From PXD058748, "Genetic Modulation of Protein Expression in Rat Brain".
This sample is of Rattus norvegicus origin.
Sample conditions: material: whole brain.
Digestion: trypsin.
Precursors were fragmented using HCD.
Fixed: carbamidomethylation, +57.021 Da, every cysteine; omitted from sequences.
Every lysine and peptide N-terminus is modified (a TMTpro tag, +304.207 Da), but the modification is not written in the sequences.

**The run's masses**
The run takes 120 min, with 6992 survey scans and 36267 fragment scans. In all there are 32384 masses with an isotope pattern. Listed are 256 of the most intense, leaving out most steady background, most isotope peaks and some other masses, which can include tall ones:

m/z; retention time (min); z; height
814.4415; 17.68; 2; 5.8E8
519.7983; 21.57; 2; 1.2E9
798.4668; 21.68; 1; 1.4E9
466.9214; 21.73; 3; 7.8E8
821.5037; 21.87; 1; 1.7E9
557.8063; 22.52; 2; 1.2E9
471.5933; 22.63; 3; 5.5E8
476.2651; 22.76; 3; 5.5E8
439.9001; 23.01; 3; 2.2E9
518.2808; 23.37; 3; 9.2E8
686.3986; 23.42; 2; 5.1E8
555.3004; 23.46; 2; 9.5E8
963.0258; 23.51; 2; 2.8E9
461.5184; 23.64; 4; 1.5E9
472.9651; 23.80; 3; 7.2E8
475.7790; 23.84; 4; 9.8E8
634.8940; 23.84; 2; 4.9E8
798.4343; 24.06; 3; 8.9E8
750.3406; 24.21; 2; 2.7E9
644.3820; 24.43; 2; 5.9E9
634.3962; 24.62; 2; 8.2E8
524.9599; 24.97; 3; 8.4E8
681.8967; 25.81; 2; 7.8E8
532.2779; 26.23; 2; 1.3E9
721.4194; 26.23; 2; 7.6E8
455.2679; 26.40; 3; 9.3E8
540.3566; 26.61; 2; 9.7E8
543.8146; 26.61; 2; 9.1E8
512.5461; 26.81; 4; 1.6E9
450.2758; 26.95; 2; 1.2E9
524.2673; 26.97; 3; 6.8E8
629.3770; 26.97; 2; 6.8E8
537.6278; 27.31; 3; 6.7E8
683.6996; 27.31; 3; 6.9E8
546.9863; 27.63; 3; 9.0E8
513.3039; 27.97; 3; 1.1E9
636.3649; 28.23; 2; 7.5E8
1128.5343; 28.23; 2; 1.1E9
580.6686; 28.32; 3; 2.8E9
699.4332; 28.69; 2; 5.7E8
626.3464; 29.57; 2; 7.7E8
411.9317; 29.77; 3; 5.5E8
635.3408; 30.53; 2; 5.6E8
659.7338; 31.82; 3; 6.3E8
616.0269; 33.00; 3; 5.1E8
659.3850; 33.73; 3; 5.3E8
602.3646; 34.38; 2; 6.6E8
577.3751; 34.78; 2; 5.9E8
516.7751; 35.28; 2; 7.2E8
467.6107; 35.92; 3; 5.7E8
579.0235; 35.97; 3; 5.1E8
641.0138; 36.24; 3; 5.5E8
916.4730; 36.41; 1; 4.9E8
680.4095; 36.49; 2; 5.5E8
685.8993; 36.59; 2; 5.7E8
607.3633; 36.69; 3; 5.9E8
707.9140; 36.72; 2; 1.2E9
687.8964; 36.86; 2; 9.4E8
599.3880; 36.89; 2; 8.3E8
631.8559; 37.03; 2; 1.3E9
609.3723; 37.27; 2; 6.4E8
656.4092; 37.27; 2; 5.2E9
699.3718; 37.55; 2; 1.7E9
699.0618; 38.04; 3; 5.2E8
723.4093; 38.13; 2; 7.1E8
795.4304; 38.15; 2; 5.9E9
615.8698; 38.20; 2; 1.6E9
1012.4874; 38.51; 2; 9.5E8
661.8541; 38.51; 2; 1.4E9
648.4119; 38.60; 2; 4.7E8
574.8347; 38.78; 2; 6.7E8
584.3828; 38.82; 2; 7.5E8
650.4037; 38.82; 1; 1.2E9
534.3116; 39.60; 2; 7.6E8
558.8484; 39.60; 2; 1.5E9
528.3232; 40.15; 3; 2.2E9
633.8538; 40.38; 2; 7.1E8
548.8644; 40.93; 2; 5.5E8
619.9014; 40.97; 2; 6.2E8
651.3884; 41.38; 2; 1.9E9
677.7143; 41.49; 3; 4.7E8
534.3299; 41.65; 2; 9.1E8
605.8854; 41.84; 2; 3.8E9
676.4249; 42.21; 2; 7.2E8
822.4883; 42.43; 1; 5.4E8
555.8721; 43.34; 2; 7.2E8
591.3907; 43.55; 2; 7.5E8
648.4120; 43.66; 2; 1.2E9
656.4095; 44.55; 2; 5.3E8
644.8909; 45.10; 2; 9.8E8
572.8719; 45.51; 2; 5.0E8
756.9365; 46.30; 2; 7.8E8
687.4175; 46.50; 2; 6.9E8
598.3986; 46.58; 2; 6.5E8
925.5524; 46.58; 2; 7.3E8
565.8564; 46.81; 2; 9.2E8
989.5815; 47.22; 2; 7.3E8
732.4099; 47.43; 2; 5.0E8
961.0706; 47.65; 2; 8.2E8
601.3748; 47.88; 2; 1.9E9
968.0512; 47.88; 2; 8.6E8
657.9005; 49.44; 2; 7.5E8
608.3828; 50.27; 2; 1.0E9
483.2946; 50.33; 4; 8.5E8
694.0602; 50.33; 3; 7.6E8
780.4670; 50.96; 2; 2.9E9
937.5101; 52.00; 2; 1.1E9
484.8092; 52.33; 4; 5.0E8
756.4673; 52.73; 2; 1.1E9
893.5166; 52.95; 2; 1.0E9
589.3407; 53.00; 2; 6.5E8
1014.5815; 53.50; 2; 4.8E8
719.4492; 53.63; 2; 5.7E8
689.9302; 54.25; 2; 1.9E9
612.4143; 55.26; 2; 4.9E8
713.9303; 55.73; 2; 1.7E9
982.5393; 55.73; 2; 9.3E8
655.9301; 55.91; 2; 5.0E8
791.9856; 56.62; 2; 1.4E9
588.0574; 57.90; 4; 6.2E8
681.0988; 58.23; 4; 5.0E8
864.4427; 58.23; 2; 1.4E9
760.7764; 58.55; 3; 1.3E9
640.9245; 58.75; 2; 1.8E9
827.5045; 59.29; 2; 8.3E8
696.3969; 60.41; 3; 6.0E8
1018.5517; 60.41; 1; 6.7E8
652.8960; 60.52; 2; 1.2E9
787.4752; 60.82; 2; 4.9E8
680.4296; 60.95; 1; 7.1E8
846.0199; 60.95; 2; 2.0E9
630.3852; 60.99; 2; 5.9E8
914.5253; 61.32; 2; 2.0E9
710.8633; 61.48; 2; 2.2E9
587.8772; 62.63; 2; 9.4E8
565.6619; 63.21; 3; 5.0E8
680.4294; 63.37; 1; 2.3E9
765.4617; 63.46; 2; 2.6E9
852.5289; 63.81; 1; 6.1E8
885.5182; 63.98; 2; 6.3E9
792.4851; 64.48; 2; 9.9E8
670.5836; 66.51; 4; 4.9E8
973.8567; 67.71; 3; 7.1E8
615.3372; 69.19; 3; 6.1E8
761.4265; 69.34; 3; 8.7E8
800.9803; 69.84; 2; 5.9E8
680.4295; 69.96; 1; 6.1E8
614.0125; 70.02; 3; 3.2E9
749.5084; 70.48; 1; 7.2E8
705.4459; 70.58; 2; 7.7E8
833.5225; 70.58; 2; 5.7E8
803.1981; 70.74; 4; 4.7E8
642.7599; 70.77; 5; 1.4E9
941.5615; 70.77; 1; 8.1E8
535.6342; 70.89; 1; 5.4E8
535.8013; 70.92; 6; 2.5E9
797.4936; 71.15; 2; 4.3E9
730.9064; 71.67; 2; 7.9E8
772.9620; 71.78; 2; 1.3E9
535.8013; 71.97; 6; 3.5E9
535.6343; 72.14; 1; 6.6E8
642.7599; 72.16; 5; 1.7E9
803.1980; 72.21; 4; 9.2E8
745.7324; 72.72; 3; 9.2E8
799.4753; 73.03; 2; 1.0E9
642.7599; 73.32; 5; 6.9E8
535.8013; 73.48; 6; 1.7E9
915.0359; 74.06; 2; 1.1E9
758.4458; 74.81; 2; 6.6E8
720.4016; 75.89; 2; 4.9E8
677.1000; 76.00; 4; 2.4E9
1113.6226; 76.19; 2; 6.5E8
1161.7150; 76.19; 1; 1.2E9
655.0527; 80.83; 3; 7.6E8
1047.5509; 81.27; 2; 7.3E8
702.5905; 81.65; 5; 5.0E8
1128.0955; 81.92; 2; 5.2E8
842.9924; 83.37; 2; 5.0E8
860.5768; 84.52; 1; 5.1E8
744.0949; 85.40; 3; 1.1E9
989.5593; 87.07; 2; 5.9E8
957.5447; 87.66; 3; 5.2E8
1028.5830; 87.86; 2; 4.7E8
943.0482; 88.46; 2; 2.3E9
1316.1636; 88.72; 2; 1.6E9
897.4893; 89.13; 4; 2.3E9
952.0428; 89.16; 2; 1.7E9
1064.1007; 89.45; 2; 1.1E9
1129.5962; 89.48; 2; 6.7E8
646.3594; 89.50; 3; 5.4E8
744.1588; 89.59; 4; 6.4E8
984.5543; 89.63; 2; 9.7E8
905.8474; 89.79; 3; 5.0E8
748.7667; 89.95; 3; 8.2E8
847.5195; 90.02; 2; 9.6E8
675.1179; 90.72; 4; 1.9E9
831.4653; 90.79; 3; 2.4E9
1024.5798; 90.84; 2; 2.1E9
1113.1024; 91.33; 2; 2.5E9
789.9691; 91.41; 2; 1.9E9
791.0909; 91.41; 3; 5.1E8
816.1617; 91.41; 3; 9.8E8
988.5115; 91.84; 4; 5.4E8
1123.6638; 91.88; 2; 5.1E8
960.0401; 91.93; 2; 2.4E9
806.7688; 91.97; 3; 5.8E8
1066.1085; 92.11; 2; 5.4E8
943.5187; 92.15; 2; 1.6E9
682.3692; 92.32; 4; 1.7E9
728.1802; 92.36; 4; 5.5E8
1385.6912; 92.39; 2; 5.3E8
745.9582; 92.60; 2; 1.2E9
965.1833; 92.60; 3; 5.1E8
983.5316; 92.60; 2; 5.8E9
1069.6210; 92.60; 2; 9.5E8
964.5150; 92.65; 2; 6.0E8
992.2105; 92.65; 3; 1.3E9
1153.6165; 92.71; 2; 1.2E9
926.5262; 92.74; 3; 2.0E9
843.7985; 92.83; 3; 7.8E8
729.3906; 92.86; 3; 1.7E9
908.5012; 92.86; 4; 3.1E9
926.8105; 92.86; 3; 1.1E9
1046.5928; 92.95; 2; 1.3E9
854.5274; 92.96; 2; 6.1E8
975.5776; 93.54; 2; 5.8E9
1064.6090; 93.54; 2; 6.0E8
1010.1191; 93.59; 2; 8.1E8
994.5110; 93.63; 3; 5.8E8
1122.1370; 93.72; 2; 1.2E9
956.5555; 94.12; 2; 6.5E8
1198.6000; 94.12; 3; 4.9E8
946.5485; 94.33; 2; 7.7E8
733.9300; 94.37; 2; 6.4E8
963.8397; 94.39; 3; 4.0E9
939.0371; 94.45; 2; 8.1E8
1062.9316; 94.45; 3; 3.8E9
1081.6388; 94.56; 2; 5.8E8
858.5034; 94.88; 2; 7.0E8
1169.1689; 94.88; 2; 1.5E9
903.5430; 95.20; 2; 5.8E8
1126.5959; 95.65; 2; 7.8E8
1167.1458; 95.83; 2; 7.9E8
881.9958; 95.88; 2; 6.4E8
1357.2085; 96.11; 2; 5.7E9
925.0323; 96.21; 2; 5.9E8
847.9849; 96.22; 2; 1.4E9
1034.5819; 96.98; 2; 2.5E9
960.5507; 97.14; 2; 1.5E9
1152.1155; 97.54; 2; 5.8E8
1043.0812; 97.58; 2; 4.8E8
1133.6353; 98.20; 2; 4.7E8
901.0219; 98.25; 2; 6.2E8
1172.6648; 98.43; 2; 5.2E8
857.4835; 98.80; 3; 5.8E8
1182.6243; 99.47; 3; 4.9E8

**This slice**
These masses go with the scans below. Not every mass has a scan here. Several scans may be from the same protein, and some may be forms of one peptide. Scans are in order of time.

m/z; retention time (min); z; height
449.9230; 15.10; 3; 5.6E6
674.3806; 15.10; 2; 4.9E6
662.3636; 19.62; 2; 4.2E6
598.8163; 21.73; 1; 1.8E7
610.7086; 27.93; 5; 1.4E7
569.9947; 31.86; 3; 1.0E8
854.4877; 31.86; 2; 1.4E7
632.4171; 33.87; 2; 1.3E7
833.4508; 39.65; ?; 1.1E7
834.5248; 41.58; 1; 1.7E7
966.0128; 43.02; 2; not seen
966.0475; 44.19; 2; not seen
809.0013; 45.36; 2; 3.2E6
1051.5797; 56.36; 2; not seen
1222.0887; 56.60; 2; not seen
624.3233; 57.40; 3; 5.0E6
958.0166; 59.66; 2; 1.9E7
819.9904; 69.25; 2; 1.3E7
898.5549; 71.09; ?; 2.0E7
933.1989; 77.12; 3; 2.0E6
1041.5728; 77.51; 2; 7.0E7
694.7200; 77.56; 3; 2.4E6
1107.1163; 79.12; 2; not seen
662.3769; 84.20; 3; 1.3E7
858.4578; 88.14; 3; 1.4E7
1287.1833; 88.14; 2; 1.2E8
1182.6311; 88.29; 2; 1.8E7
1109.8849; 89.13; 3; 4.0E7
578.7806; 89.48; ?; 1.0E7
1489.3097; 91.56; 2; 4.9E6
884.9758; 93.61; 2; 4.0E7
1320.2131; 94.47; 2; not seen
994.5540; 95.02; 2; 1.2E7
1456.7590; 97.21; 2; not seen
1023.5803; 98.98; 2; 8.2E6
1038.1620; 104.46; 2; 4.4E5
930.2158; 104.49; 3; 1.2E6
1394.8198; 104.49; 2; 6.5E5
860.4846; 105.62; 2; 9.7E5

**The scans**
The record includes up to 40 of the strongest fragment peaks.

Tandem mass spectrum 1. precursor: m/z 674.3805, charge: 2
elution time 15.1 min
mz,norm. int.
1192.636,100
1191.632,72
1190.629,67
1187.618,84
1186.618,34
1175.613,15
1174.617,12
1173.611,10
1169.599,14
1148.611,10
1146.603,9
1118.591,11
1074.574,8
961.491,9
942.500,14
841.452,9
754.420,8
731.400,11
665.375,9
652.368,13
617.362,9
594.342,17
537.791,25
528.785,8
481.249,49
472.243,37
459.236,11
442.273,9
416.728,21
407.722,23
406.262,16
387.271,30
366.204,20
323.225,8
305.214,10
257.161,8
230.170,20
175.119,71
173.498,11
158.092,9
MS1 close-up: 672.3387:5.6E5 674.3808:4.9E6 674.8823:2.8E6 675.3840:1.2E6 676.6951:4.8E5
What it could be:
1. TTSHTELVR, firm, 99%
Marked peaks: 175.119: y1, 481.249: b6++, 472.243: b6-H2O++, 387.271: y3, 537.791: b7++, 407.722: b5-H2O++, 416.728: b5++, 366.204: b4++, 594.342: b3, 406.262: b1, 942.500: y8, 731.400: b4, 305.214: cleaved tag, 841.452: y7, 158.092: y1-NH3, 665.375: parent-H2O++, 961.491: b6, 617.362: y5, 1074.574: b7, 257.161: y2-NH3, 528.785: b7-H2O++, 754.420: y6

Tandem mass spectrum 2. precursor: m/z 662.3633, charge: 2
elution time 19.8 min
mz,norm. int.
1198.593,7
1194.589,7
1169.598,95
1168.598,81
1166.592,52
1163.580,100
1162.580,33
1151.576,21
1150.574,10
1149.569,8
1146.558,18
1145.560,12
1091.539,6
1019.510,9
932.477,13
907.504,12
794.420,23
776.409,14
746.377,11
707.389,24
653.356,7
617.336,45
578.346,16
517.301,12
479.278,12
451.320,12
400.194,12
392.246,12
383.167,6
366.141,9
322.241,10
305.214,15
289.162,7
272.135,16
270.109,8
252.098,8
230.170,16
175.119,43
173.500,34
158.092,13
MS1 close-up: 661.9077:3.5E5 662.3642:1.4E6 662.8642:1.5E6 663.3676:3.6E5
What it could be:
1. SSVESLQNR, firm, 99%
Marked peaks: 617.336: y5, 175.119: y1, 707.389: b4, 794.420: b5, 272.135: y2-NH3, 578.346: b3, 305.214: cleaved tag, 776.409: b5-H2O, 158.092: y1-NH3, 932.477: y8, 907.504: b6, 479.278: b2, 392.246: b1, 400.194: y3-NH3, 746.377: y6, 289.162: y2, 653.356: parent-H2O++

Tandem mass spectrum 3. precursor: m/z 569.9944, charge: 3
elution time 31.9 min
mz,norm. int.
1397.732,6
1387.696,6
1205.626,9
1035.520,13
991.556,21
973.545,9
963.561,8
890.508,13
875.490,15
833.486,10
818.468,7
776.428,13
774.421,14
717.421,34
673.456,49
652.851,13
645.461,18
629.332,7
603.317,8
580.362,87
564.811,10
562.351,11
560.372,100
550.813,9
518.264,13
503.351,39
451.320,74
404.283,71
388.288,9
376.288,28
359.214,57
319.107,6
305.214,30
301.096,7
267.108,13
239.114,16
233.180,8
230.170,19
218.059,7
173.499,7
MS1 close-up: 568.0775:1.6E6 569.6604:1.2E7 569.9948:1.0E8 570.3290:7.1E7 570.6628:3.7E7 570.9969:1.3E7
What it could be:
1. VVGICGTHEK, firm, 99%
Marked peaks: 560.372: b3, 580.362: y2, 451.320: y1, 404.283: b1, 359.214: y3++, 673.456: b4, 503.351: b2, 717.421: y3, 305.214: cleaved tag, 376.288: a1, 991.556: b7, 645.461: a4, 239.114: int. TH, 875.490: y5, 1035.520: y6, 267.108: int. HE, 518.264: y6++, 890.508: b6, 652.851: y9++, 562.351: y2-H2O, 833.486: b5, 564.811: b8++, 973.545: b7-H2O, 1205.626: y8, 963.561: a7, 603.317: y8++, 629.332: b9++, 818.468: y4, 218.059: int. CG, 301.096: int. CGT-H2O, 319.107: int. CGT

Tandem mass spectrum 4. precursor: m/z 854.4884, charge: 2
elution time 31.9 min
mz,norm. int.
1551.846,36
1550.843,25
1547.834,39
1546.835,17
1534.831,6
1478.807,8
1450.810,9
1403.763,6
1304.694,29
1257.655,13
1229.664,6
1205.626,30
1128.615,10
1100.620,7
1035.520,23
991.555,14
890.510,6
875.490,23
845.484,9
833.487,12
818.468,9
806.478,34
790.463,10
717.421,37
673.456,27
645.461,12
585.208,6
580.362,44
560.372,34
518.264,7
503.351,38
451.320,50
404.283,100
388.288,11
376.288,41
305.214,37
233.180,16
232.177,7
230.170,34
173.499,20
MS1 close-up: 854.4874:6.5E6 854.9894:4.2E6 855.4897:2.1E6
Same neutral mass as scan 3, at another charge and at about the same time. Recurring here: scan 3's y1, y2, y3, y4, y5, y6, y6++ and y8.
What it could be:
1. VVGICGTHEK, firm, 99%
Marked peaks: 404.283: b1, 451.320: y1, 580.362: y2, 376.288: a1, 503.351: b2, 717.421: y3, 305.214: cleaved tag, 560.372: b3, 1205.626: y8, 1304.694: y9, 673.456: b4, 875.490: y5, 1035.520: y6, 991.555: b7, 1257.655: b9, 645.461: a4, 833.487: b5, 1128.615: b8, 818.468: y4, 845.484: parent-H2O++, 518.264: y6++, 1100.620: a8, 890.510: b6, 1229.664: a9

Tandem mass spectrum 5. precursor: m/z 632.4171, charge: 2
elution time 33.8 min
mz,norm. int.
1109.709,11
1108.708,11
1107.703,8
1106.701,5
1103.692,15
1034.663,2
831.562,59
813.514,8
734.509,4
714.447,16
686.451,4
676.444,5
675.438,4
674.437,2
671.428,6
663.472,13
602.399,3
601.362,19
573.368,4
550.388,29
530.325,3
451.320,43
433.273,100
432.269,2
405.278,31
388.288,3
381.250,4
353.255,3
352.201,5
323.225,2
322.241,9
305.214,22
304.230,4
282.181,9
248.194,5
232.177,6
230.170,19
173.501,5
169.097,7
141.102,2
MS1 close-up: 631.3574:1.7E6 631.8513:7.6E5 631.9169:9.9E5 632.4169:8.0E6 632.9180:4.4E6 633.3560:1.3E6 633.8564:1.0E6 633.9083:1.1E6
What it could be:
1. AGPALVK, firm, 98%
Marked peaks: 433.273: b2, 831.562: y5, 451.320: y1, 405.278: a2, 550.388: y2, 305.214: cleaved tag, 601.362: b4, 714.447: b5, 663.472: y3, 282.181: int. PAL, 813.514: b6, 169.097: int. PA, 686.451: a5, 734.509: y4, 381.250: int. PALV, 573.368: a4, 530.325: b3, 141.102: int. PA-CO

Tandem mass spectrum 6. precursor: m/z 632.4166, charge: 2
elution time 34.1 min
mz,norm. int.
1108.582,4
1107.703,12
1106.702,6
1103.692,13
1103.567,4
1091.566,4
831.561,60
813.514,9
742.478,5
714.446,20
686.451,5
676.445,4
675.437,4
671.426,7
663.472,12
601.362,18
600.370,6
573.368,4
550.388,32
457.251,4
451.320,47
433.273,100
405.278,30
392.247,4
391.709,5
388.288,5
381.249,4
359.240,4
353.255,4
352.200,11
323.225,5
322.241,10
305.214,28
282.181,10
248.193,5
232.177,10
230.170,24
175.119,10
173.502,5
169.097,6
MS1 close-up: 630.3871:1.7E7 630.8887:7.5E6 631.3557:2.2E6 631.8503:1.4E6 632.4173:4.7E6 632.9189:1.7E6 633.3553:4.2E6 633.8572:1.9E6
The same precursor as scan 5 and at about the same time. Recurring here: that scan's b2, b4, b5, b6, y1, y2, y3 and y5.
What it could be:
1. AGPALVK, good, 90%
Marked peaks: 433.273: b2, 831.561: y5, 451.320: y1, 550.388: y2, 405.278: a2, 305.214: cleaved tag, 714.446: b5, 601.362: b4, 663.472: y3, 282.181: int. PAL, 813.514: b6, 169.097: int. PA, 686.451: a5, 573.368: a4, 381.249: int. PALV

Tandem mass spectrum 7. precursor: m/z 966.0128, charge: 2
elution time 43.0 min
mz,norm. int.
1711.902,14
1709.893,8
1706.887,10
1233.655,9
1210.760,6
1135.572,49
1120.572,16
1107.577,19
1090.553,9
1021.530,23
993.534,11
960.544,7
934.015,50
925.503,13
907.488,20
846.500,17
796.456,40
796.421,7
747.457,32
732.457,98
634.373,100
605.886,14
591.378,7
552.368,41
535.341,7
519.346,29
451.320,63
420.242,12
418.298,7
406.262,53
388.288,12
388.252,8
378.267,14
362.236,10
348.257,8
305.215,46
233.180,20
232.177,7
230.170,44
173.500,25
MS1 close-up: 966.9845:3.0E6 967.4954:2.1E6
What it could be:
1. TIDLCNNPM[Oxidation]TK, firm, 99%
Marked peaks: 634.373: b3, 732.457: y4-CH4SO, 451.320: y1, 406.262: b1, 934.015: parent-CH4SO++, 1135.572: b7, 305.215: cleaved tag, 552.368: y2, 796.456: y4, 747.457: b4, 519.346: b2, 1021.530: b6, 907.488: b5, 1107.577: a7, 846.500: y5-CH4SO, 1120.572: y7-CH4SO, 378.267: a1, 993.534: a6, 1233.655: y8-CH4SO, 960.544: y6-CH4SO, 535.341: y2-NH3

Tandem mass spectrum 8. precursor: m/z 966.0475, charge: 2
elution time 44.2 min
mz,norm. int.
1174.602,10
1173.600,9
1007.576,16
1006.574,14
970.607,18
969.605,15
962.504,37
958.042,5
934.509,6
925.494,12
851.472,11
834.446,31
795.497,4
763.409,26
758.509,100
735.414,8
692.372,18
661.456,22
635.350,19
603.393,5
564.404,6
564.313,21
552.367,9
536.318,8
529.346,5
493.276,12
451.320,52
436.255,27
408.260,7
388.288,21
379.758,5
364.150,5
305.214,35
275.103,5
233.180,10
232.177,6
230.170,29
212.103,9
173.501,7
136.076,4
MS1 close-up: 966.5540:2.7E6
What it could be:
1. MGAAGAAQPNPPLK, good, 90%
Marked peaks: 758.509: y4, 451.320: y1, 962.504: b8, 305.214: cleaved tag, 834.446: b7, 436.255: b1, 763.409: b6, 661.456: y3, 564.313: b3, 635.350: b4, 970.607: y6 isotope, 692.372: b5, 969.605: y6, 493.276: b2, 1174.602: b10 isotope, 1173.600: b10, 212.103: int. PN, 735.414: a6, 536.318: a3, 408.260: a1, 934.509: a8, 564.404: y2

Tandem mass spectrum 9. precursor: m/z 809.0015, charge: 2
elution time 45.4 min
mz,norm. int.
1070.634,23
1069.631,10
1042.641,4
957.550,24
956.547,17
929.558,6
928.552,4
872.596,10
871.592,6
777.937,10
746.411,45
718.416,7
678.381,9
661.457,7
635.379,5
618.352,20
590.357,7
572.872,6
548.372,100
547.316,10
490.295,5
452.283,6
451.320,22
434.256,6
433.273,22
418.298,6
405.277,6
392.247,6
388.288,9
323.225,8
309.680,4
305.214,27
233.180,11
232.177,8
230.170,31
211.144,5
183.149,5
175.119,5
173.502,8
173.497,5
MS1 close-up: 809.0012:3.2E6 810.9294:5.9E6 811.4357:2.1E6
What it could be:
1. QGGAQPLIPK, firm, 99%
Marked peaks: 548.372: y2, 746.411: b5, 305.214: cleaved tag, 433.273: b1, 451.320: y1, 618.352: b4, 956.547: b7, 1069.631: b8, 547.316: b3, 590.357: a4, 718.416: a5, 661.457: y3, 871.592: y5, 452.283: int. QPLI, 405.277: a1, 183.149: int. PL-CO, 490.295: b2, 211.144: int. PL, 928.552: a7

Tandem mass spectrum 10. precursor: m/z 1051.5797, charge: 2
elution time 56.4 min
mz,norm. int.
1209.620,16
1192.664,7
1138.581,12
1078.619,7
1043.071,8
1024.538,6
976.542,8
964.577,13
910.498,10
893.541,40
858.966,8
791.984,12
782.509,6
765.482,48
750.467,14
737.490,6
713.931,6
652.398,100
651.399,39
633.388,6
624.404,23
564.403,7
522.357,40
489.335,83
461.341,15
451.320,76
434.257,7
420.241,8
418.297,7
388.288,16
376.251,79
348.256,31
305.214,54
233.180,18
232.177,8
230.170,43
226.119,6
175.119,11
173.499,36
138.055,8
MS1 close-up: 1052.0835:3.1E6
What it could be:
1. ALYIQANNCVEAK, firm, 99%
Marked peaks: 652.398: b3, 489.335: b2, 376.251: b1, 451.320: y1, 305.214: cleaved tag, 765.482: b4, 522.357: y2, 893.541: b5, 651.399: y3, 348.256: a1, 624.404: a3, 1209.620: y8, 461.341: a2, 750.467: y4, 964.577: b6, 1138.581: y7, 910.498: y5, 1043.071: parent-NH3++, 1192.664: b8, 1078.619: b7, 737.490: a4, 633.388: y3-H2O, 1024.538: y6

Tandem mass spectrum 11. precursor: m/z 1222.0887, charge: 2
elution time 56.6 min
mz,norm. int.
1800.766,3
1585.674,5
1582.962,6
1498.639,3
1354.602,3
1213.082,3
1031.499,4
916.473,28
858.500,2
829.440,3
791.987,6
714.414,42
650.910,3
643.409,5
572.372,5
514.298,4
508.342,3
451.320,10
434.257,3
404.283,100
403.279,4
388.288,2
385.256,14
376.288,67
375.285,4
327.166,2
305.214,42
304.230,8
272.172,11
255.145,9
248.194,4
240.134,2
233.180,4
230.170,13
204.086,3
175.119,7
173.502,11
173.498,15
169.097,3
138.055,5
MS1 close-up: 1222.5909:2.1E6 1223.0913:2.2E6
What it could be:
1. VPAASQSSGCYDSDSLELPR, firm, 99%
Marked peaks: 404.283: b1, 376.288: a1, 305.214: cleaved tag, 714.414: y6, 916.473: y8, 385.256: y3, 272.172: y2, 255.145: y2-NH3, 175.119: y1, 572.372: b3, 1585.674: y14, 643.409: b4, 514.298: y4, 1031.499: y9, 169.097: int. PA, 1498.639: y13, 1800.766: y16, 829.440: y7, 1213.082: parent-H2O++, 1354.602: y11, 858.500: b6, 240.134: int. PAA, 327.166: int. PAAS

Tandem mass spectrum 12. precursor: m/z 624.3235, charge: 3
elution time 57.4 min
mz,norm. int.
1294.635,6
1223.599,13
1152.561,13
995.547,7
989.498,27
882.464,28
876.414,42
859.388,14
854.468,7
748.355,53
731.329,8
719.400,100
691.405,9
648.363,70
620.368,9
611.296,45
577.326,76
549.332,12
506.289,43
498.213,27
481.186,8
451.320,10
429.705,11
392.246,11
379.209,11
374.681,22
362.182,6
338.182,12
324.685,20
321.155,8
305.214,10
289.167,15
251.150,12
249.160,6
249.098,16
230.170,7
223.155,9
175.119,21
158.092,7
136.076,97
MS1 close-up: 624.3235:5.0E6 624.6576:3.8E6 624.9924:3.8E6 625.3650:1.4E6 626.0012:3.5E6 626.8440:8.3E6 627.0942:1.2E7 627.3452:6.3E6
What it could be:
1. SNAAAYLQHLCYR, firm, 99%
Marked peaks: 719.400: b5, 136.076: immonium Y, 577.326: b3, 648.363: b4, 748.355: y5, 611.296: y4, 506.289: b2, 876.414: y6, 882.464: b6, 989.498: y7, 498.213: y3, 374.681: y5++, 175.119: y1, 859.388: y6-NH3, 1152.561: y8, 1223.599: y9, 549.332: a3, 251.150: int. HL, 338.182: y2, 379.209: int. LQH, 392.246: b1, 305.214: cleaved tag, 223.155: int. HL-CO, 620.368: a4, 691.405: a5, 731.329: y5-NH3, 481.186: y3-NH3, 321.155: y2-NH3, 158.092: y1-NH3, 854.468: a6, 995.547: b7, 1294.635: y10

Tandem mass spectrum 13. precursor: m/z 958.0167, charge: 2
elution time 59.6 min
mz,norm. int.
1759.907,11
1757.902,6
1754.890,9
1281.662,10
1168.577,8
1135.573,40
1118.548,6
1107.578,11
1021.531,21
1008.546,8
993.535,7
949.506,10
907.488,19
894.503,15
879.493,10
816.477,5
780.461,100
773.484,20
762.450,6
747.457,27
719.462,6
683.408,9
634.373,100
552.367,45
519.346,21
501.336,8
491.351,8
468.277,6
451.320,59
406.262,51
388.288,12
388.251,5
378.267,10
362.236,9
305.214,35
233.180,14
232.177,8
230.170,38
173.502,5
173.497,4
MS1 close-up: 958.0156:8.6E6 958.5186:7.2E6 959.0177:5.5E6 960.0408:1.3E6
Relative to scan 7, the neutral mass is about 15.99 Da lighter. Shared peaks include that scan's b2, b3, b4, b5, b6, b7, y1 and y2. Moved by the same mass: that scan's y4 to 780.461.
What it could be:
1. TIDLCNNPMTK, firm, 99%
Marked peaks: 780.461: y4, 634.373: b3, 451.320: y1, 406.262: b1, 552.367: y2, 1135.573: b7, 305.214: cleaved tag, 747.457: b4, 519.346: b2, 1021.531: b6, 907.488: b5, 894.503: y5, 1107.578: a7, 949.506: parent-NH3++, 879.493: a5, 1281.662: y8, 378.267: a1, 683.408: y3, 1008.546: y6, 491.351: a2, 1168.577: y7, 501.336: b2-H2O, 993.535: a6, 1118.548: b7-NH3, 719.462: a4, 762.450: y4-H2O

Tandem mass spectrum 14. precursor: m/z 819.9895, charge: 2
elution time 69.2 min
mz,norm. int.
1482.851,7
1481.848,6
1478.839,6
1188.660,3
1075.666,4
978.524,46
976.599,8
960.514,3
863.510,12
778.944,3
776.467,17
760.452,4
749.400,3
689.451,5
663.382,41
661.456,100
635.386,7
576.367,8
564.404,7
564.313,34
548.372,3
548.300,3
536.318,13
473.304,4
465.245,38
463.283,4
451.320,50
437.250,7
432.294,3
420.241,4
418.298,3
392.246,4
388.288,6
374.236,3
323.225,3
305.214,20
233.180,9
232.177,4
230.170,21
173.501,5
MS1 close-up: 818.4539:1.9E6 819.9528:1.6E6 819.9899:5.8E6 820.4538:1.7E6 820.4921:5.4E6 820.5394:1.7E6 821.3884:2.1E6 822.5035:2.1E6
What it could be:
1. CVVLSDPLK, firm, 99%
Marked peaks: 661.456: y3, 451.320: y1, 978.524: b6, 663.382: b3, 465.245: b1, 564.313: b2, 305.214: cleaved tag, 776.467: b4, 536.318: a2, 976.599: y6, 437.250: a1, 564.404: y2, 635.386: a3, 1075.666: y7, 960.514: b6-H2O, 1188.660: b8

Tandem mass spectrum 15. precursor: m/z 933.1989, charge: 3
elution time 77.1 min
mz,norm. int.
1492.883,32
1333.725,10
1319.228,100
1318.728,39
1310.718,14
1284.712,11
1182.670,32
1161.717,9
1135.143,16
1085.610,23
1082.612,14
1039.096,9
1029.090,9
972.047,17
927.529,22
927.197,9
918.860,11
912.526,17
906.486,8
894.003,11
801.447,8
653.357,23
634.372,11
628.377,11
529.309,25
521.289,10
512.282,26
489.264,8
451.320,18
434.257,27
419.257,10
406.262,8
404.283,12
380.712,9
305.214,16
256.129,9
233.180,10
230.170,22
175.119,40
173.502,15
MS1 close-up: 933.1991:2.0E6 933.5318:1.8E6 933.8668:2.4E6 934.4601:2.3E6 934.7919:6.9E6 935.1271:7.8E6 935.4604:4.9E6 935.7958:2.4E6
What it could be:
1. ESLSGQAATRPLVATVGLNVPASVR, firm, 99%
Marked peaks: 175.119: y1, 1492.883: y15, 1182.670: y24++, 434.257: b1, 512.282: y5-NH3, 529.309: y5, 653.357: b10++, 1085.610: b19++, 927.529: parent-NH3+++, 912.526: y9, 972.047: b17++, 1135.143: b20++, 305.214: cleaved tag, 1082.612: y22++, 894.003: b15++, 634.372: b3, 628.377: y6, 521.289: b2, 927.197: parent-H2O+++, 256.129: int. PAS, 1039.096: y21++, 906.486: b6, 406.262: a1

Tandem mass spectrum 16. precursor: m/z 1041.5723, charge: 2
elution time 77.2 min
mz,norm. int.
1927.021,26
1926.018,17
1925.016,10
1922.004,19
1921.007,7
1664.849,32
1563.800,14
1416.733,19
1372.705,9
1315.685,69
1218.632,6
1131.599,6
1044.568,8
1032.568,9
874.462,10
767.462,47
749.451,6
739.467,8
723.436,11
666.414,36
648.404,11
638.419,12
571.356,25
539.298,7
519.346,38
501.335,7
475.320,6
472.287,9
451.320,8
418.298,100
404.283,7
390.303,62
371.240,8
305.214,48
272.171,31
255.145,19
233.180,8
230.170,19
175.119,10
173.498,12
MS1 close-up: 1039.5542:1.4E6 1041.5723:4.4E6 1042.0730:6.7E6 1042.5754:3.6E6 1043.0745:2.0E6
What it could be:
1. ITFTPSSGISSEVTVPR, firm, 99%
Marked peaks: 418.298: b1, 1315.685: y13, 390.303: a1, 305.214: cleaved tag, 767.462: b4, 519.346: b2, 666.414: b3, 1664.849: y16, 272.171: y2, 571.356: y5, 255.145: y2-NH3, 1416.733: y14, 1563.800: y15, 638.419: a3, 648.404: b3-H2O, 874.462: y8, 175.119: y1, 472.287: y4, 1032.568: parent-H2O++, 371.240: y3, 739.467: a4, 1044.568: y10, 501.335: b2-H2O, 749.451: b4-H2O, 1131.599: y11, 1218.632: y12

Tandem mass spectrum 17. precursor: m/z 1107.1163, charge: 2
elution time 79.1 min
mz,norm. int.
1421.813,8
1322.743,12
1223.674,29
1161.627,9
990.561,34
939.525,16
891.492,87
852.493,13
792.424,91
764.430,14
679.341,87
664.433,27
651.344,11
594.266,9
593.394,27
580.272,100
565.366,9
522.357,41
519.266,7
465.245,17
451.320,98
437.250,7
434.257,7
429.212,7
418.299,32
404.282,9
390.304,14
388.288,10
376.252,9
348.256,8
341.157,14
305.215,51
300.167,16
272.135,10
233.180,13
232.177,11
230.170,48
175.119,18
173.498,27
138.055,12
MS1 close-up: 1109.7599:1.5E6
What it could be:
1. CDVIVVGGGISGMAAAK, firm, 99%
Marked peaks: 580.272: b2, 451.320: y1, 792.424: b4, 891.492: b5, 679.341: b3, 305.215: cleaved tag, 522.357: y2, 990.561: b6, 1223.674: y11, 664.433: y4, 593.394: y3, 465.245: b1, 939.525: y7, 764.430: a4, 852.493: y6, 1322.743: y12, 651.344: a3, 1161.627: b9, 1421.813: y13, 437.250: a1

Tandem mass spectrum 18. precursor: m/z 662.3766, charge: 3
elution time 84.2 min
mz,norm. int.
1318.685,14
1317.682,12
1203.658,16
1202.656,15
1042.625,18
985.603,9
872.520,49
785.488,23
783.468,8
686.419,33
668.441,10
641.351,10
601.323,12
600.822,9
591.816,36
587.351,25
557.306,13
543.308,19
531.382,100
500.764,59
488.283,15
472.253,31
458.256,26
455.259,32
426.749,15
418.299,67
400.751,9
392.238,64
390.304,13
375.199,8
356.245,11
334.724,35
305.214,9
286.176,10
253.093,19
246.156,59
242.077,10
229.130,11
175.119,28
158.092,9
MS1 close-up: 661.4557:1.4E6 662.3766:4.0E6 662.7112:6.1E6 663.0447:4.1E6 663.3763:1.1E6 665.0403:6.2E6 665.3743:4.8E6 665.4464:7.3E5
What it could be:
1. LLHDCGLSVVVLEAR, firm, 99%
Marked peaks: 531.382: b2, 418.299: b1, 392.238: b4++, 500.764: b6++, 246.156: y2, 872.520: y8, 591.816: b8-H2O++, 334.724: b3++, 686.419: y6, 472.253: b5++, 175.119: y1, 587.351: y5, 785.488: y7, 253.093: int. HD, 1042.625: y10, 1203.658: y11 isotope, 1202.656: y11, 488.283: y4, 1318.685: y12 isotope, 557.306: b7++, 390.304: a1, 1317.682: y12, 601.323: b8++ isotope, 229.130: y2-NH3, 641.351: b9-H2O++, 286.176: int. SVV, 668.441: b3, 600.822: b8++, 985.603: y9, 305.214: cleaved tag, 158.092: y1-NH3, 783.468: b4, 375.199: y3

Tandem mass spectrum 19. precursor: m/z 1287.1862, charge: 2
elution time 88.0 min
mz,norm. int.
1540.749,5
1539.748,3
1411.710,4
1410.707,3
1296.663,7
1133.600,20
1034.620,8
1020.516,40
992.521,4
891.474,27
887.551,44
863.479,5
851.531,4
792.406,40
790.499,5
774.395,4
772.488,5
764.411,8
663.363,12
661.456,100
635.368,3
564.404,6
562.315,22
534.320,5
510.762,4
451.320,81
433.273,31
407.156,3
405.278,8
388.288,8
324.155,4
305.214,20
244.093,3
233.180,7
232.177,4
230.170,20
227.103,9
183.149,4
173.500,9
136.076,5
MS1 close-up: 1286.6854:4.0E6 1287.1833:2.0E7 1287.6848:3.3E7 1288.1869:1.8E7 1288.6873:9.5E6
What it could be:
1. QETEVELYNEFPEPIK, firm, 99%
Marked peaks: 661.456: y3, 451.320: y1, 887.551: y5, 792.406: b4, 1020.516: b6, 433.273: b1, 891.474: b5, 562.315: b2, 1133.600: b7, 305.214: cleaved tag, 663.363: b3, 227.103: int. PE, 1034.620: y6, 405.278: a1, 764.411: a4, 1296.663: b8, 564.404: y2, 863.479: a5, 1540.749: b10 isotope, 534.320: a2, 790.499: y4, 772.488: y4-H2O, 136.076: immonium Y, 992.521: a6, 774.395: b4-H2O, 1411.710: b9 isotope, 324.155: int. PEP, 1410.707: b9, 1539.748: b10, 407.156: int. YNE, 244.093: int. NE, 635.368: a3

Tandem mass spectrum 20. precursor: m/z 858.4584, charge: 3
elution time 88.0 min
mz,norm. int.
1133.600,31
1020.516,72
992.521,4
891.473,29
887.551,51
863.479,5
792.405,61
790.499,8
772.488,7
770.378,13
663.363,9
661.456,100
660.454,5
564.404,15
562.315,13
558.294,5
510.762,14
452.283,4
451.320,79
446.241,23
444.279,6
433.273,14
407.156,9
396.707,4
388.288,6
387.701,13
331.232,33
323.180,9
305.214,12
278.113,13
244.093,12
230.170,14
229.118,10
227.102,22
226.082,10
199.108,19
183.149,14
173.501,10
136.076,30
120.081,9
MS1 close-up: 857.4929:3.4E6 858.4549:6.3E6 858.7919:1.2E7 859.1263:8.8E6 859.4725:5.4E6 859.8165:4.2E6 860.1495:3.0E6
Same neutral mass as scan 19, in a different charge state and at about the same time. The peaks in common include scan 19's b5, b6, b7, y1, y2, y3, y4 and y5.
What it could be:
1. QETEVELYNEFPEPIK, firm, 99%
Marked peaks: 661.456: y3, 451.320: y1, 1020.516: b6, 792.405: b4, 887.551: y5, 331.232: y3++, 1133.600: b7, 136.076: immonium Y, 891.473: b5, 227.102: int. PE, 199.108: int. PE-CO, 564.404: y2, 433.273: b1, 278.113: int. YN, 562.315: b2, 305.214: cleaved tag, 244.093: int. NE, 229.118: int. EV, 226.082: int. NE-H2O, 407.156: int. YNE, 120.081: immonium F, 663.363: b3, 790.499: y4, 772.488: y4-H2O, 444.279: y5++, 863.479: a5, 992.521: a6

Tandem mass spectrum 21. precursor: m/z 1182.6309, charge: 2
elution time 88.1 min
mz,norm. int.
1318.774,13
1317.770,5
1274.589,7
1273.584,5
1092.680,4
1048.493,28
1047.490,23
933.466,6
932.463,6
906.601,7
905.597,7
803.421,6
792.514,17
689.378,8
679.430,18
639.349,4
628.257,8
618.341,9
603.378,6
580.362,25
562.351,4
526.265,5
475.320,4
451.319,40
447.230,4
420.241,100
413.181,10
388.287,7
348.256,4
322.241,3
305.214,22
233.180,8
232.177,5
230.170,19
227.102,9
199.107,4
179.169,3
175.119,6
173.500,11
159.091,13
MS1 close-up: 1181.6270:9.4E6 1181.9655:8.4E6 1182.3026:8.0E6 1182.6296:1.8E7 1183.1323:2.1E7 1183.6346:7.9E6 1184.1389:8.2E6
What it could be:
1. DPTANEDPEWILVEK, firm, 99%
Marked peaks: 420.241: b1, 451.319: y1, 1048.493: b7 isotope, 580.362: y2, 1047.490: b7, 305.214: cleaved tag, 679.430: y3, 792.514: y4, 159.091: immonium W, 413.181: int. PEW, 618.341: b3, 227.102: int. PE, 689.378: b4, 628.257: int. PTANED, 906.601: y5 isotope, 1274.589: b9 isotope, 905.597: y5, 933.466: b6 isotope, 803.421: b5, 932.463: b6, 1317.770: y8, 526.265: int. PEWI, 1273.584: b9, 199.107: int. PT, 562.351: y2-H2O, 639.349: int. PEWIL

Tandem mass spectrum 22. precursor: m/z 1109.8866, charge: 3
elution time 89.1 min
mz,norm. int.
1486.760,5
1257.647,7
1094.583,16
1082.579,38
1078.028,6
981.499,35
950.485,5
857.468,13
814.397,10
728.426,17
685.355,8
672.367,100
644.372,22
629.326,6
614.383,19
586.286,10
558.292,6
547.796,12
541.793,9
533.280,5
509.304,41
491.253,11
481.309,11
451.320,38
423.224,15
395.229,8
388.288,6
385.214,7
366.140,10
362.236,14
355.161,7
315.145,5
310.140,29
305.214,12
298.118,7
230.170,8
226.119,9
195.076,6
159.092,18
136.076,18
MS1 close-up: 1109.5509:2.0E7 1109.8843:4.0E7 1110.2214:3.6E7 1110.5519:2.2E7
What it could be:
1. GFYPPDIYVEWQM[Oxidation]NGQPQENYK, good, 90%
Marked peaks: 672.367: b3, 509.304: b2, 451.320: y1, 1082.579: y6, 981.499: b6, 310.140: int. PPD, 644.372: a3, 614.383: y2, 159.092: immonium W, 136.076: immonium Y, 728.426: y3, 1094.583: b7, 423.224: int. PPDI, 362.236: b1, 857.468: y4, 305.214: cleaved tag, 491.253: int. DIYV, 481.309: a2, 586.286: int. PPDIY, 226.119: int. QP, 541.793: y6++, 685.355: int. PPDIYV, 1257.647: b8, 355.161: int. PQE, 315.145: int. WQ, 533.280: y6-NH3++

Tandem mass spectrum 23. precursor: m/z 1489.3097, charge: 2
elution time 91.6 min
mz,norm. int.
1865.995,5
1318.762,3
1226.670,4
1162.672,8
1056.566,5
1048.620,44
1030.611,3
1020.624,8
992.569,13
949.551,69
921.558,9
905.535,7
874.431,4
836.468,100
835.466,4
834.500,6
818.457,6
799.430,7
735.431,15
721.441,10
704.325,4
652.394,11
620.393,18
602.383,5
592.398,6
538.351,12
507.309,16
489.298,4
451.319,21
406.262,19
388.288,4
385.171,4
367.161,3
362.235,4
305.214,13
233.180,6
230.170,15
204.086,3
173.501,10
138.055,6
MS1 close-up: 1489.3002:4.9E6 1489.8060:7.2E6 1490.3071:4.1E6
What it could be:
1. TTLTDLVPGTEYGVGISAVM[Oxidation]NSK, firm, 99%
Marked peaks: 836.468: b5, 949.551: b6, 1048.620: b7, 451.319: y1, 406.262: b1, 620.393: b3, 507.309: b2, 735.431: y4-CH4SO, 992.569: y7-CH4SO, 305.214: cleaved tag, 538.351: y2, 652.394: y3, 721.441: b4, 921.558: a6, 1020.624: a7, 1162.672: y9-CH4SO, 905.535: y6-CH4SO, 799.430: y4, 592.398: a3, 834.500: y5-CH4SO, 818.457: b5-H2O, 1865.995: y16-CH4SO, 1056.566: y7, 602.383: b3-H2O, 385.171: int. PGTE, 1226.670: y9, 489.298: b2-H2O, 1318.762: y11-CH4SO, 1030.611: b7-H2O

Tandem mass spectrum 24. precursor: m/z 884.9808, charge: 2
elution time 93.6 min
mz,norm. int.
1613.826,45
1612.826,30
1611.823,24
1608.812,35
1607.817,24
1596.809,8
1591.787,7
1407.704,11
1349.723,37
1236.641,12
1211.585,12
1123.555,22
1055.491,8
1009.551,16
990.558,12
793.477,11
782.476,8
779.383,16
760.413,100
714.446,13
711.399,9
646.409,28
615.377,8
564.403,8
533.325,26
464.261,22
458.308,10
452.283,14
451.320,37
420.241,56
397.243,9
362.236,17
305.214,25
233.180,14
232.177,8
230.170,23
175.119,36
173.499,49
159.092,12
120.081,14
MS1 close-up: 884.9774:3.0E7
What it could be:
1. DLLFTDAACGLLR, firm, 99%
Marked peaks: 760.413: y7, 420.241: b1, 1349.723: y12, 175.119: y1, 646.409: b3, 533.325: b2, 305.214: cleaved tag, 1123.555: y10, 1009.551: b6, 120.081: immonium F, 1236.641: y11, 793.477: b4, 458.308: y4

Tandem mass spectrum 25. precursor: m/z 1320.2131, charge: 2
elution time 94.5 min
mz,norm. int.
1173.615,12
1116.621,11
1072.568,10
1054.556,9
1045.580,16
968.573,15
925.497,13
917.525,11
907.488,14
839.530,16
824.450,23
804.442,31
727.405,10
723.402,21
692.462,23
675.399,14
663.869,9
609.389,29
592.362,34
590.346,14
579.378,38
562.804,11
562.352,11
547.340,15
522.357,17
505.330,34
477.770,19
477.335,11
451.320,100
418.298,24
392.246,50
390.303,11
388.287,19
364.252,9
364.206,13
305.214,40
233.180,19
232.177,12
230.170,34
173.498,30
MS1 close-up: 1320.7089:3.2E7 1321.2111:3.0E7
What it could be:
1. SISMTTFTQQEIEFLQK, firm, 99%
Marked peaks: 451.320: y1, 392.246: b1, 305.214: cleaved tag, 579.378: y2, 505.330: b2, 592.362: b3, 824.450: b5, 692.462: y3, 723.402: b4, 839.530: y4, 968.573: y5, 907.488: b6-H2O, 925.497: b6, 1173.615: b8, 562.352: y2-NH3, 477.335: a2, 1072.568: b7, 1054.556: b7-H2O, 364.252: a1
Probable second peptide in the scan: LEQEIQALESEESQISAK (2+, m/z 1320.71): 522.357: y2, 547.340: b2, 609.389: y3, 675.399: b3, 804.442: b4, 917.525: b5, 1045.580: b6, 1116.621: b7

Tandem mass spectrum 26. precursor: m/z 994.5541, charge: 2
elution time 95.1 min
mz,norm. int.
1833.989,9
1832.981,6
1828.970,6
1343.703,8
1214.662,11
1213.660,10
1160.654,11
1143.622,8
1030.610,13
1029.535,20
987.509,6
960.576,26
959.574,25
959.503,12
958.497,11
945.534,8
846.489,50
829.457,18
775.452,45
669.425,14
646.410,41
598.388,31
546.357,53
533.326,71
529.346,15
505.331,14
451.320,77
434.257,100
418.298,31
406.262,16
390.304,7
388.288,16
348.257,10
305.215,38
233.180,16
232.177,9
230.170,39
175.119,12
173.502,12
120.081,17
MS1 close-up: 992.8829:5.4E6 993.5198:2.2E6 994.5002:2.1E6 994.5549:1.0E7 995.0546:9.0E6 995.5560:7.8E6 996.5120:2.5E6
What it could be:
1. EVIEAIAECAFK, firm, 99%
Marked peaks: 434.257: b1, 451.320: y1, 533.326: b2, 846.489: b5, 775.452: b4, 646.410: b3, 305.215: cleaved tag, 598.388: y2, 960.576: b6 isotope, 959.574: b6, 1029.535: y6, 829.457: y4, 120.081: immonium F, 406.262: a1, 669.425: y3, 505.331: a2, 1030.610: b7, 959.503: y5 isotope, 958.497: y5, 1214.662: y8 isotope, 1213.660: y8

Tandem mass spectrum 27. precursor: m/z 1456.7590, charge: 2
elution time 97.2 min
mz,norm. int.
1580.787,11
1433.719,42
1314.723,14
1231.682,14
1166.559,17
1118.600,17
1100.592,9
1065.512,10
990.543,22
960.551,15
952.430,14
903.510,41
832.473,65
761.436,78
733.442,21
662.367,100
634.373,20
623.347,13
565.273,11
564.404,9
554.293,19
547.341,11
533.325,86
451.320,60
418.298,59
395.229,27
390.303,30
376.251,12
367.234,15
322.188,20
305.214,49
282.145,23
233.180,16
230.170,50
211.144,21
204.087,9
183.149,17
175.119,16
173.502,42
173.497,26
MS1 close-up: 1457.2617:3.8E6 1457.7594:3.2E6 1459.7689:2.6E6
What it could be:
1. LDEVAASQLTFPAVTLCNLNEFR, firm, 99%
Marked peaks: 662.367: b3, 533.325: b2, 761.436: b4, 832.473: b5, 418.298: b1, 305.214: cleaved tag, 1433.719: y12, 903.510: b6, 390.303: a1, 990.543: b7, 733.442: a4, 634.373: a3, 322.188: y2, 1166.559: y9, 1118.600: b8, 175.119: y1, 952.430: y7, 1314.723: b10-H2O, 1231.682: b9, 1580.787: y13, 565.273: y4, 1065.512: y8, 1100.592: b8-H2O

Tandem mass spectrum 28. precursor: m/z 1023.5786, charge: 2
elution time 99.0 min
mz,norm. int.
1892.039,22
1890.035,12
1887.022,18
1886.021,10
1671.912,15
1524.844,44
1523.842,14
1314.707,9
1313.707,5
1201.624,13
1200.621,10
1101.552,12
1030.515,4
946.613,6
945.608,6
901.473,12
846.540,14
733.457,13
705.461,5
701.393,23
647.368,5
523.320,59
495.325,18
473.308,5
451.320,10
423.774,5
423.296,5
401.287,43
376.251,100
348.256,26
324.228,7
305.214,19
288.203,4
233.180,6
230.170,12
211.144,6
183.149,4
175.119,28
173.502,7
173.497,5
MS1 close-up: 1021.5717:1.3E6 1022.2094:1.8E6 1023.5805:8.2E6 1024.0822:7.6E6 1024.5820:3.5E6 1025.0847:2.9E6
What it could be:
1. AFPLLVAEAEGAGDLLR, firm, 99%
Marked peaks: 376.251: b1, 523.320: b2, 401.287: y3, 175.119: y1, 348.256: a1, 701.393: y7, 305.214: cleaved tag, 495.325: a2, 846.540: b5, 1523.842: y15, 1201.624: y12 isotope, 733.457: b4, 1101.552: y11, 901.473: y9, 1200.621: y12, 324.228: int. PLL, 211.144: int. PL, 946.613: b6 isotope, 945.608: b6, 705.461: a4, 1313.707: y13, 423.296: int. PLLV, 288.203: y2, 1030.515: y10, 183.149: int. PL-CO

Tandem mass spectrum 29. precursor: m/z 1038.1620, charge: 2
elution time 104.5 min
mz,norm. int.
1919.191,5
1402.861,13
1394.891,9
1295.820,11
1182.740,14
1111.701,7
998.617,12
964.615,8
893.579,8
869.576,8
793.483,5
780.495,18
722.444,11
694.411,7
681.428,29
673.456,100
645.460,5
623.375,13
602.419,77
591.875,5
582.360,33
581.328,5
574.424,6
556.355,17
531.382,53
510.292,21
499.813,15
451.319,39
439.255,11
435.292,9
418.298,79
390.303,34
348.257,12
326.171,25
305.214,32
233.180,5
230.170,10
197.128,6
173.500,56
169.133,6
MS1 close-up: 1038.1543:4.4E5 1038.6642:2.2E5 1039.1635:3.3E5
What it could be:
1. ILAAPVELALVVMK, firm, 99%
Marked peaks: 673.456: b4, 418.298: b1, 602.419: b3, 531.382: b2, 451.319: y1, 390.303: a1, 582.360: y2, 305.214: cleaved tag, 681.428: y3, 326.171: int. PVE, 510.292: int. PVELA, 780.495: y4, 1182.740: b9, 623.375: int. PVELAL, 1402.861: y10, 998.617: b7, 439.255: int. PVEL, 1295.820: b10, 1394.891: b11, 869.576: b6, 893.579: y5, 964.615: y6, 1111.701: b8, 169.133: int. PV-CO, 574.424: a3, 197.128: int. PV, 645.460: a4

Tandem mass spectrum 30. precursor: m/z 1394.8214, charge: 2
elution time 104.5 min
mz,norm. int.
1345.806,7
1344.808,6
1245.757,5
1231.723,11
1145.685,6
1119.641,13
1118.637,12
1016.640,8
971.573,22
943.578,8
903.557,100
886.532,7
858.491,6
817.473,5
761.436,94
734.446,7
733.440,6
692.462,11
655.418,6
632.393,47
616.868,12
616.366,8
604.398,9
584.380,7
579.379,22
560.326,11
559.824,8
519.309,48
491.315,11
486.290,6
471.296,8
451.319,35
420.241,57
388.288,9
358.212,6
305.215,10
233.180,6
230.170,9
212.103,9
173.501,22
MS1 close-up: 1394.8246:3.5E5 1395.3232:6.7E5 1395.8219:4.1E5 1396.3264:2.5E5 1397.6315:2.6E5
What it could be:
1. DVIEPLFLLAEVEIPNIQK, firm, 99%
Marked peaks: 903.557: y5, 761.436: b4, 420.241: b1, 519.309: b2, 632.393: b3, 451.319: y1, 579.379: y2, 971.573: b6, 1119.641: b7 isotope, 1118.637: b7, 1231.723: b8, 692.462: y3, 491.315: a2, 305.215: cleaved tag, 212.103: int. PN, 604.398: a3, 1016.640: y6, 471.296: int. PLFL, 943.578: a6, 584.380: int. PLFLL, 886.532: y5-NH3, 1345.806: b9 isotope, 858.491: b5, 733.440: a4, 655.418: int. PLFLLA, 358.212: int. PLF, 1145.685: y7, 1344.808: b9

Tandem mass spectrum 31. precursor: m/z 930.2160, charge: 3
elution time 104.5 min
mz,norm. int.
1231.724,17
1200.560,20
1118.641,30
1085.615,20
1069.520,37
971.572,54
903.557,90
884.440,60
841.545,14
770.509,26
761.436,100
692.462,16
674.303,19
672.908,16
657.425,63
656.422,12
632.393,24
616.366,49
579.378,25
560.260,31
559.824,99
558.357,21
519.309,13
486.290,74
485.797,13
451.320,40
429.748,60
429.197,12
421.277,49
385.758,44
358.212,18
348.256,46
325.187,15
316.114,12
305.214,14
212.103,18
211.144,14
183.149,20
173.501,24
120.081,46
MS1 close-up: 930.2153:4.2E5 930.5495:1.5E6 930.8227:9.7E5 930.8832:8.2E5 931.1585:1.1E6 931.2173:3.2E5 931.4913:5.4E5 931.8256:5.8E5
The same neutral mass as scan 30, in a different charge state and at about the same time. The peaks in common include that scan's b4, b6, b7, b8, y1, y2, y3 and y5.
What it could be:
1. DVIEPLFLLAEVEIPNIQK, firm, 99%
Marked peaks: 761.436: b4, 903.557: y5, 971.572: b6, 120.081: immonium F, 451.320: y1, 1118.641: b7, 579.378: y2, 632.393: b3, 358.212: int. PLF, 1231.724: b8, 692.462: y3, 325.187: int. IPN, 305.214: cleaved tag, 519.309: b2, 429.197: int. AEVE

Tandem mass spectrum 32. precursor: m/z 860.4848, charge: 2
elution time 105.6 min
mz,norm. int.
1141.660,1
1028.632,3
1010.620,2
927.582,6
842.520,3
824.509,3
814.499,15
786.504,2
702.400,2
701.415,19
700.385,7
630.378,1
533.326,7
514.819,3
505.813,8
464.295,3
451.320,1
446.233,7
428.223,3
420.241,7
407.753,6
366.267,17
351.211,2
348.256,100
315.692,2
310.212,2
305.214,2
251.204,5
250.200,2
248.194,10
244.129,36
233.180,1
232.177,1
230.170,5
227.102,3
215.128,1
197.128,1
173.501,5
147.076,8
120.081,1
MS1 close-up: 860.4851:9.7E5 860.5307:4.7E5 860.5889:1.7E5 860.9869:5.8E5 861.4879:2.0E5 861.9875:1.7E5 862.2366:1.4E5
What it could be:
1. DLPALLTMFGLPQ, firm, 99%
Marked peaks: 244.129: y2, 701.415: b4, 814.499: b5, 147.076: y1, 533.326: b2, 420.241: b1, 927.582: b6, 1028.632: b7, 227.102: y2-NH3, 1010.620: b7-H2O, 305.214: cleaved tag, 786.504: a5, 1141.660: b8-H2O, 630.378: b3, 120.081: immonium F

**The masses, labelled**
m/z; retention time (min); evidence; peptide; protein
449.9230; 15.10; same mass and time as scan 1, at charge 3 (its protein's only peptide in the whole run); TTSHTELVR; Sez6l (rests on one peptide)
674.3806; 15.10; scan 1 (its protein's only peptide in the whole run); TTSHTELVR; Sez6l (rests on one peptide)
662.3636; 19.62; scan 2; SSVESLQNR; Traf3
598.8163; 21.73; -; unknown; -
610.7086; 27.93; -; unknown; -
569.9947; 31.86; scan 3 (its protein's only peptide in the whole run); VVGICGTHEK; Ptgr2 (rests on one peptide)
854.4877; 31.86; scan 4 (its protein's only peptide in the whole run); VVGICGTHEK; Ptgr2 (rests on one peptide)
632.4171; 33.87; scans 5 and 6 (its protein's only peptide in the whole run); AGPALVK; RCG37842 (A6K5Q5) (rests on one peptide)
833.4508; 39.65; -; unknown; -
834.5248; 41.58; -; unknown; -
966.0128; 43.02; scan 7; TIDLCNNPM[Oxidation]TK; Uggt1
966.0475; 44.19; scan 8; MGAAGAAQPNPPLK; Traf3
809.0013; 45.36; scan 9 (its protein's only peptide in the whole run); QGGAQPLIPK; Trim56 (rests on one peptide)
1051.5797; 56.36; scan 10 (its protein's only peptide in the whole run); ALYIQANNCVEAK; Rasa3 (rests on one peptide)
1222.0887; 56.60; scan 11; VPAASQSSGCYDSDSLELPR; Fbxo41
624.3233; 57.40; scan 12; SNAAAYLQHLCYR; Ctnnd1
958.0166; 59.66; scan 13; TIDLCNNPMTK; Uggt1
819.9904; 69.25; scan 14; CVVLSDPLK; Trappc10
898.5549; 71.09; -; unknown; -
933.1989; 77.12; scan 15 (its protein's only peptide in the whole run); ESLSGQAATRPLVATVGLNVPASVR; Uqcrfs1 (rests on one peptide)
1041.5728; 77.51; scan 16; ITFTPSSGISSEVTVPR; Tnr
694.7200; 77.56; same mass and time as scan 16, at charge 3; ITFTPSSGISSEVTVPR; Tnr
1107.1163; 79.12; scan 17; CDVIVVGGGISGMAAAK; Maob
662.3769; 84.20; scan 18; LLHDCGLSVVVLEAR; Maob
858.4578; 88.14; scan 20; QETEVELYNEFPEPIK; Rab7a
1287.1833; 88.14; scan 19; QETEVELYNEFPEPIK; Rab7a
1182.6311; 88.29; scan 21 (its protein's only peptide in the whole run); DPTANEDPEWILVEK; Rcn2 (rests on one peptide)
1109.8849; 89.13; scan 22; GFYPPDIYVEWQM[Oxidation]NGQPQENYK; Ig gamma-1 chain C region (P20759)
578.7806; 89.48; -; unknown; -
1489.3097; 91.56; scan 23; TTLTDLVPGTEYGVGISAVM[Oxidation]NSK; Tnr
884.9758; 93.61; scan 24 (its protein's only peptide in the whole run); DLLFTDAACGLLR; Inhca (rests on one peptide)
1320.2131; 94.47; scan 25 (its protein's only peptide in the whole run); SISMTTFTQQEIEFLQK; Agfg1 (rests on one peptide)
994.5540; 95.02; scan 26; EVIEAIAECAFK; Plcb1
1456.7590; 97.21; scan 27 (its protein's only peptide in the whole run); LDEVAASQLTFPAVTLCNLNEFR; Asic1 (rests on one peptide)
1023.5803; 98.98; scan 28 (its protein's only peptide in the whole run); AFPLLVAEAEGAGDLLR; Tmem132e (rests on one peptide)
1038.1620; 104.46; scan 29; ILAAPVELALVVMK; Uggt1
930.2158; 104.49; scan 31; DVIEPLFLLAEVEIPNIQK; Arhgap44
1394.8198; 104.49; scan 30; DVIEPLFLLAEVEIPNIQK; Arhgap44
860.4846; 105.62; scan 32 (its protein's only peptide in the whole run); DLPALLTMFGLPQ; Pex5 (rests on one peptide)

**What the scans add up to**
- Scans 2 and 8: 2 peptides of TNF receptor-associated factor (Traf3, A0A0G2K7X2). These scans cover residues 50-63 and 394-402 of its 610 residues.
- Scans 7, 13 and 29: 2 peptides of UDP-glucose:glycoprotein glucosyltransferase 1 (Uggt1, Q9JLA3). These scans cover residues 334-347 and 1489-1499 of its 1551 residues.
- Scans 16 and 23: 2 peptides of Tenascin-R (Tnr, Q05546). These scans cover residues 650-672 and 717-733 of its 1356 residues.
- Scans 17 and 18: 2 peptides of Amine oxidase [flavin-containing] B (Maob, P19643). These scans cover residues 5-36 of its 520 residues.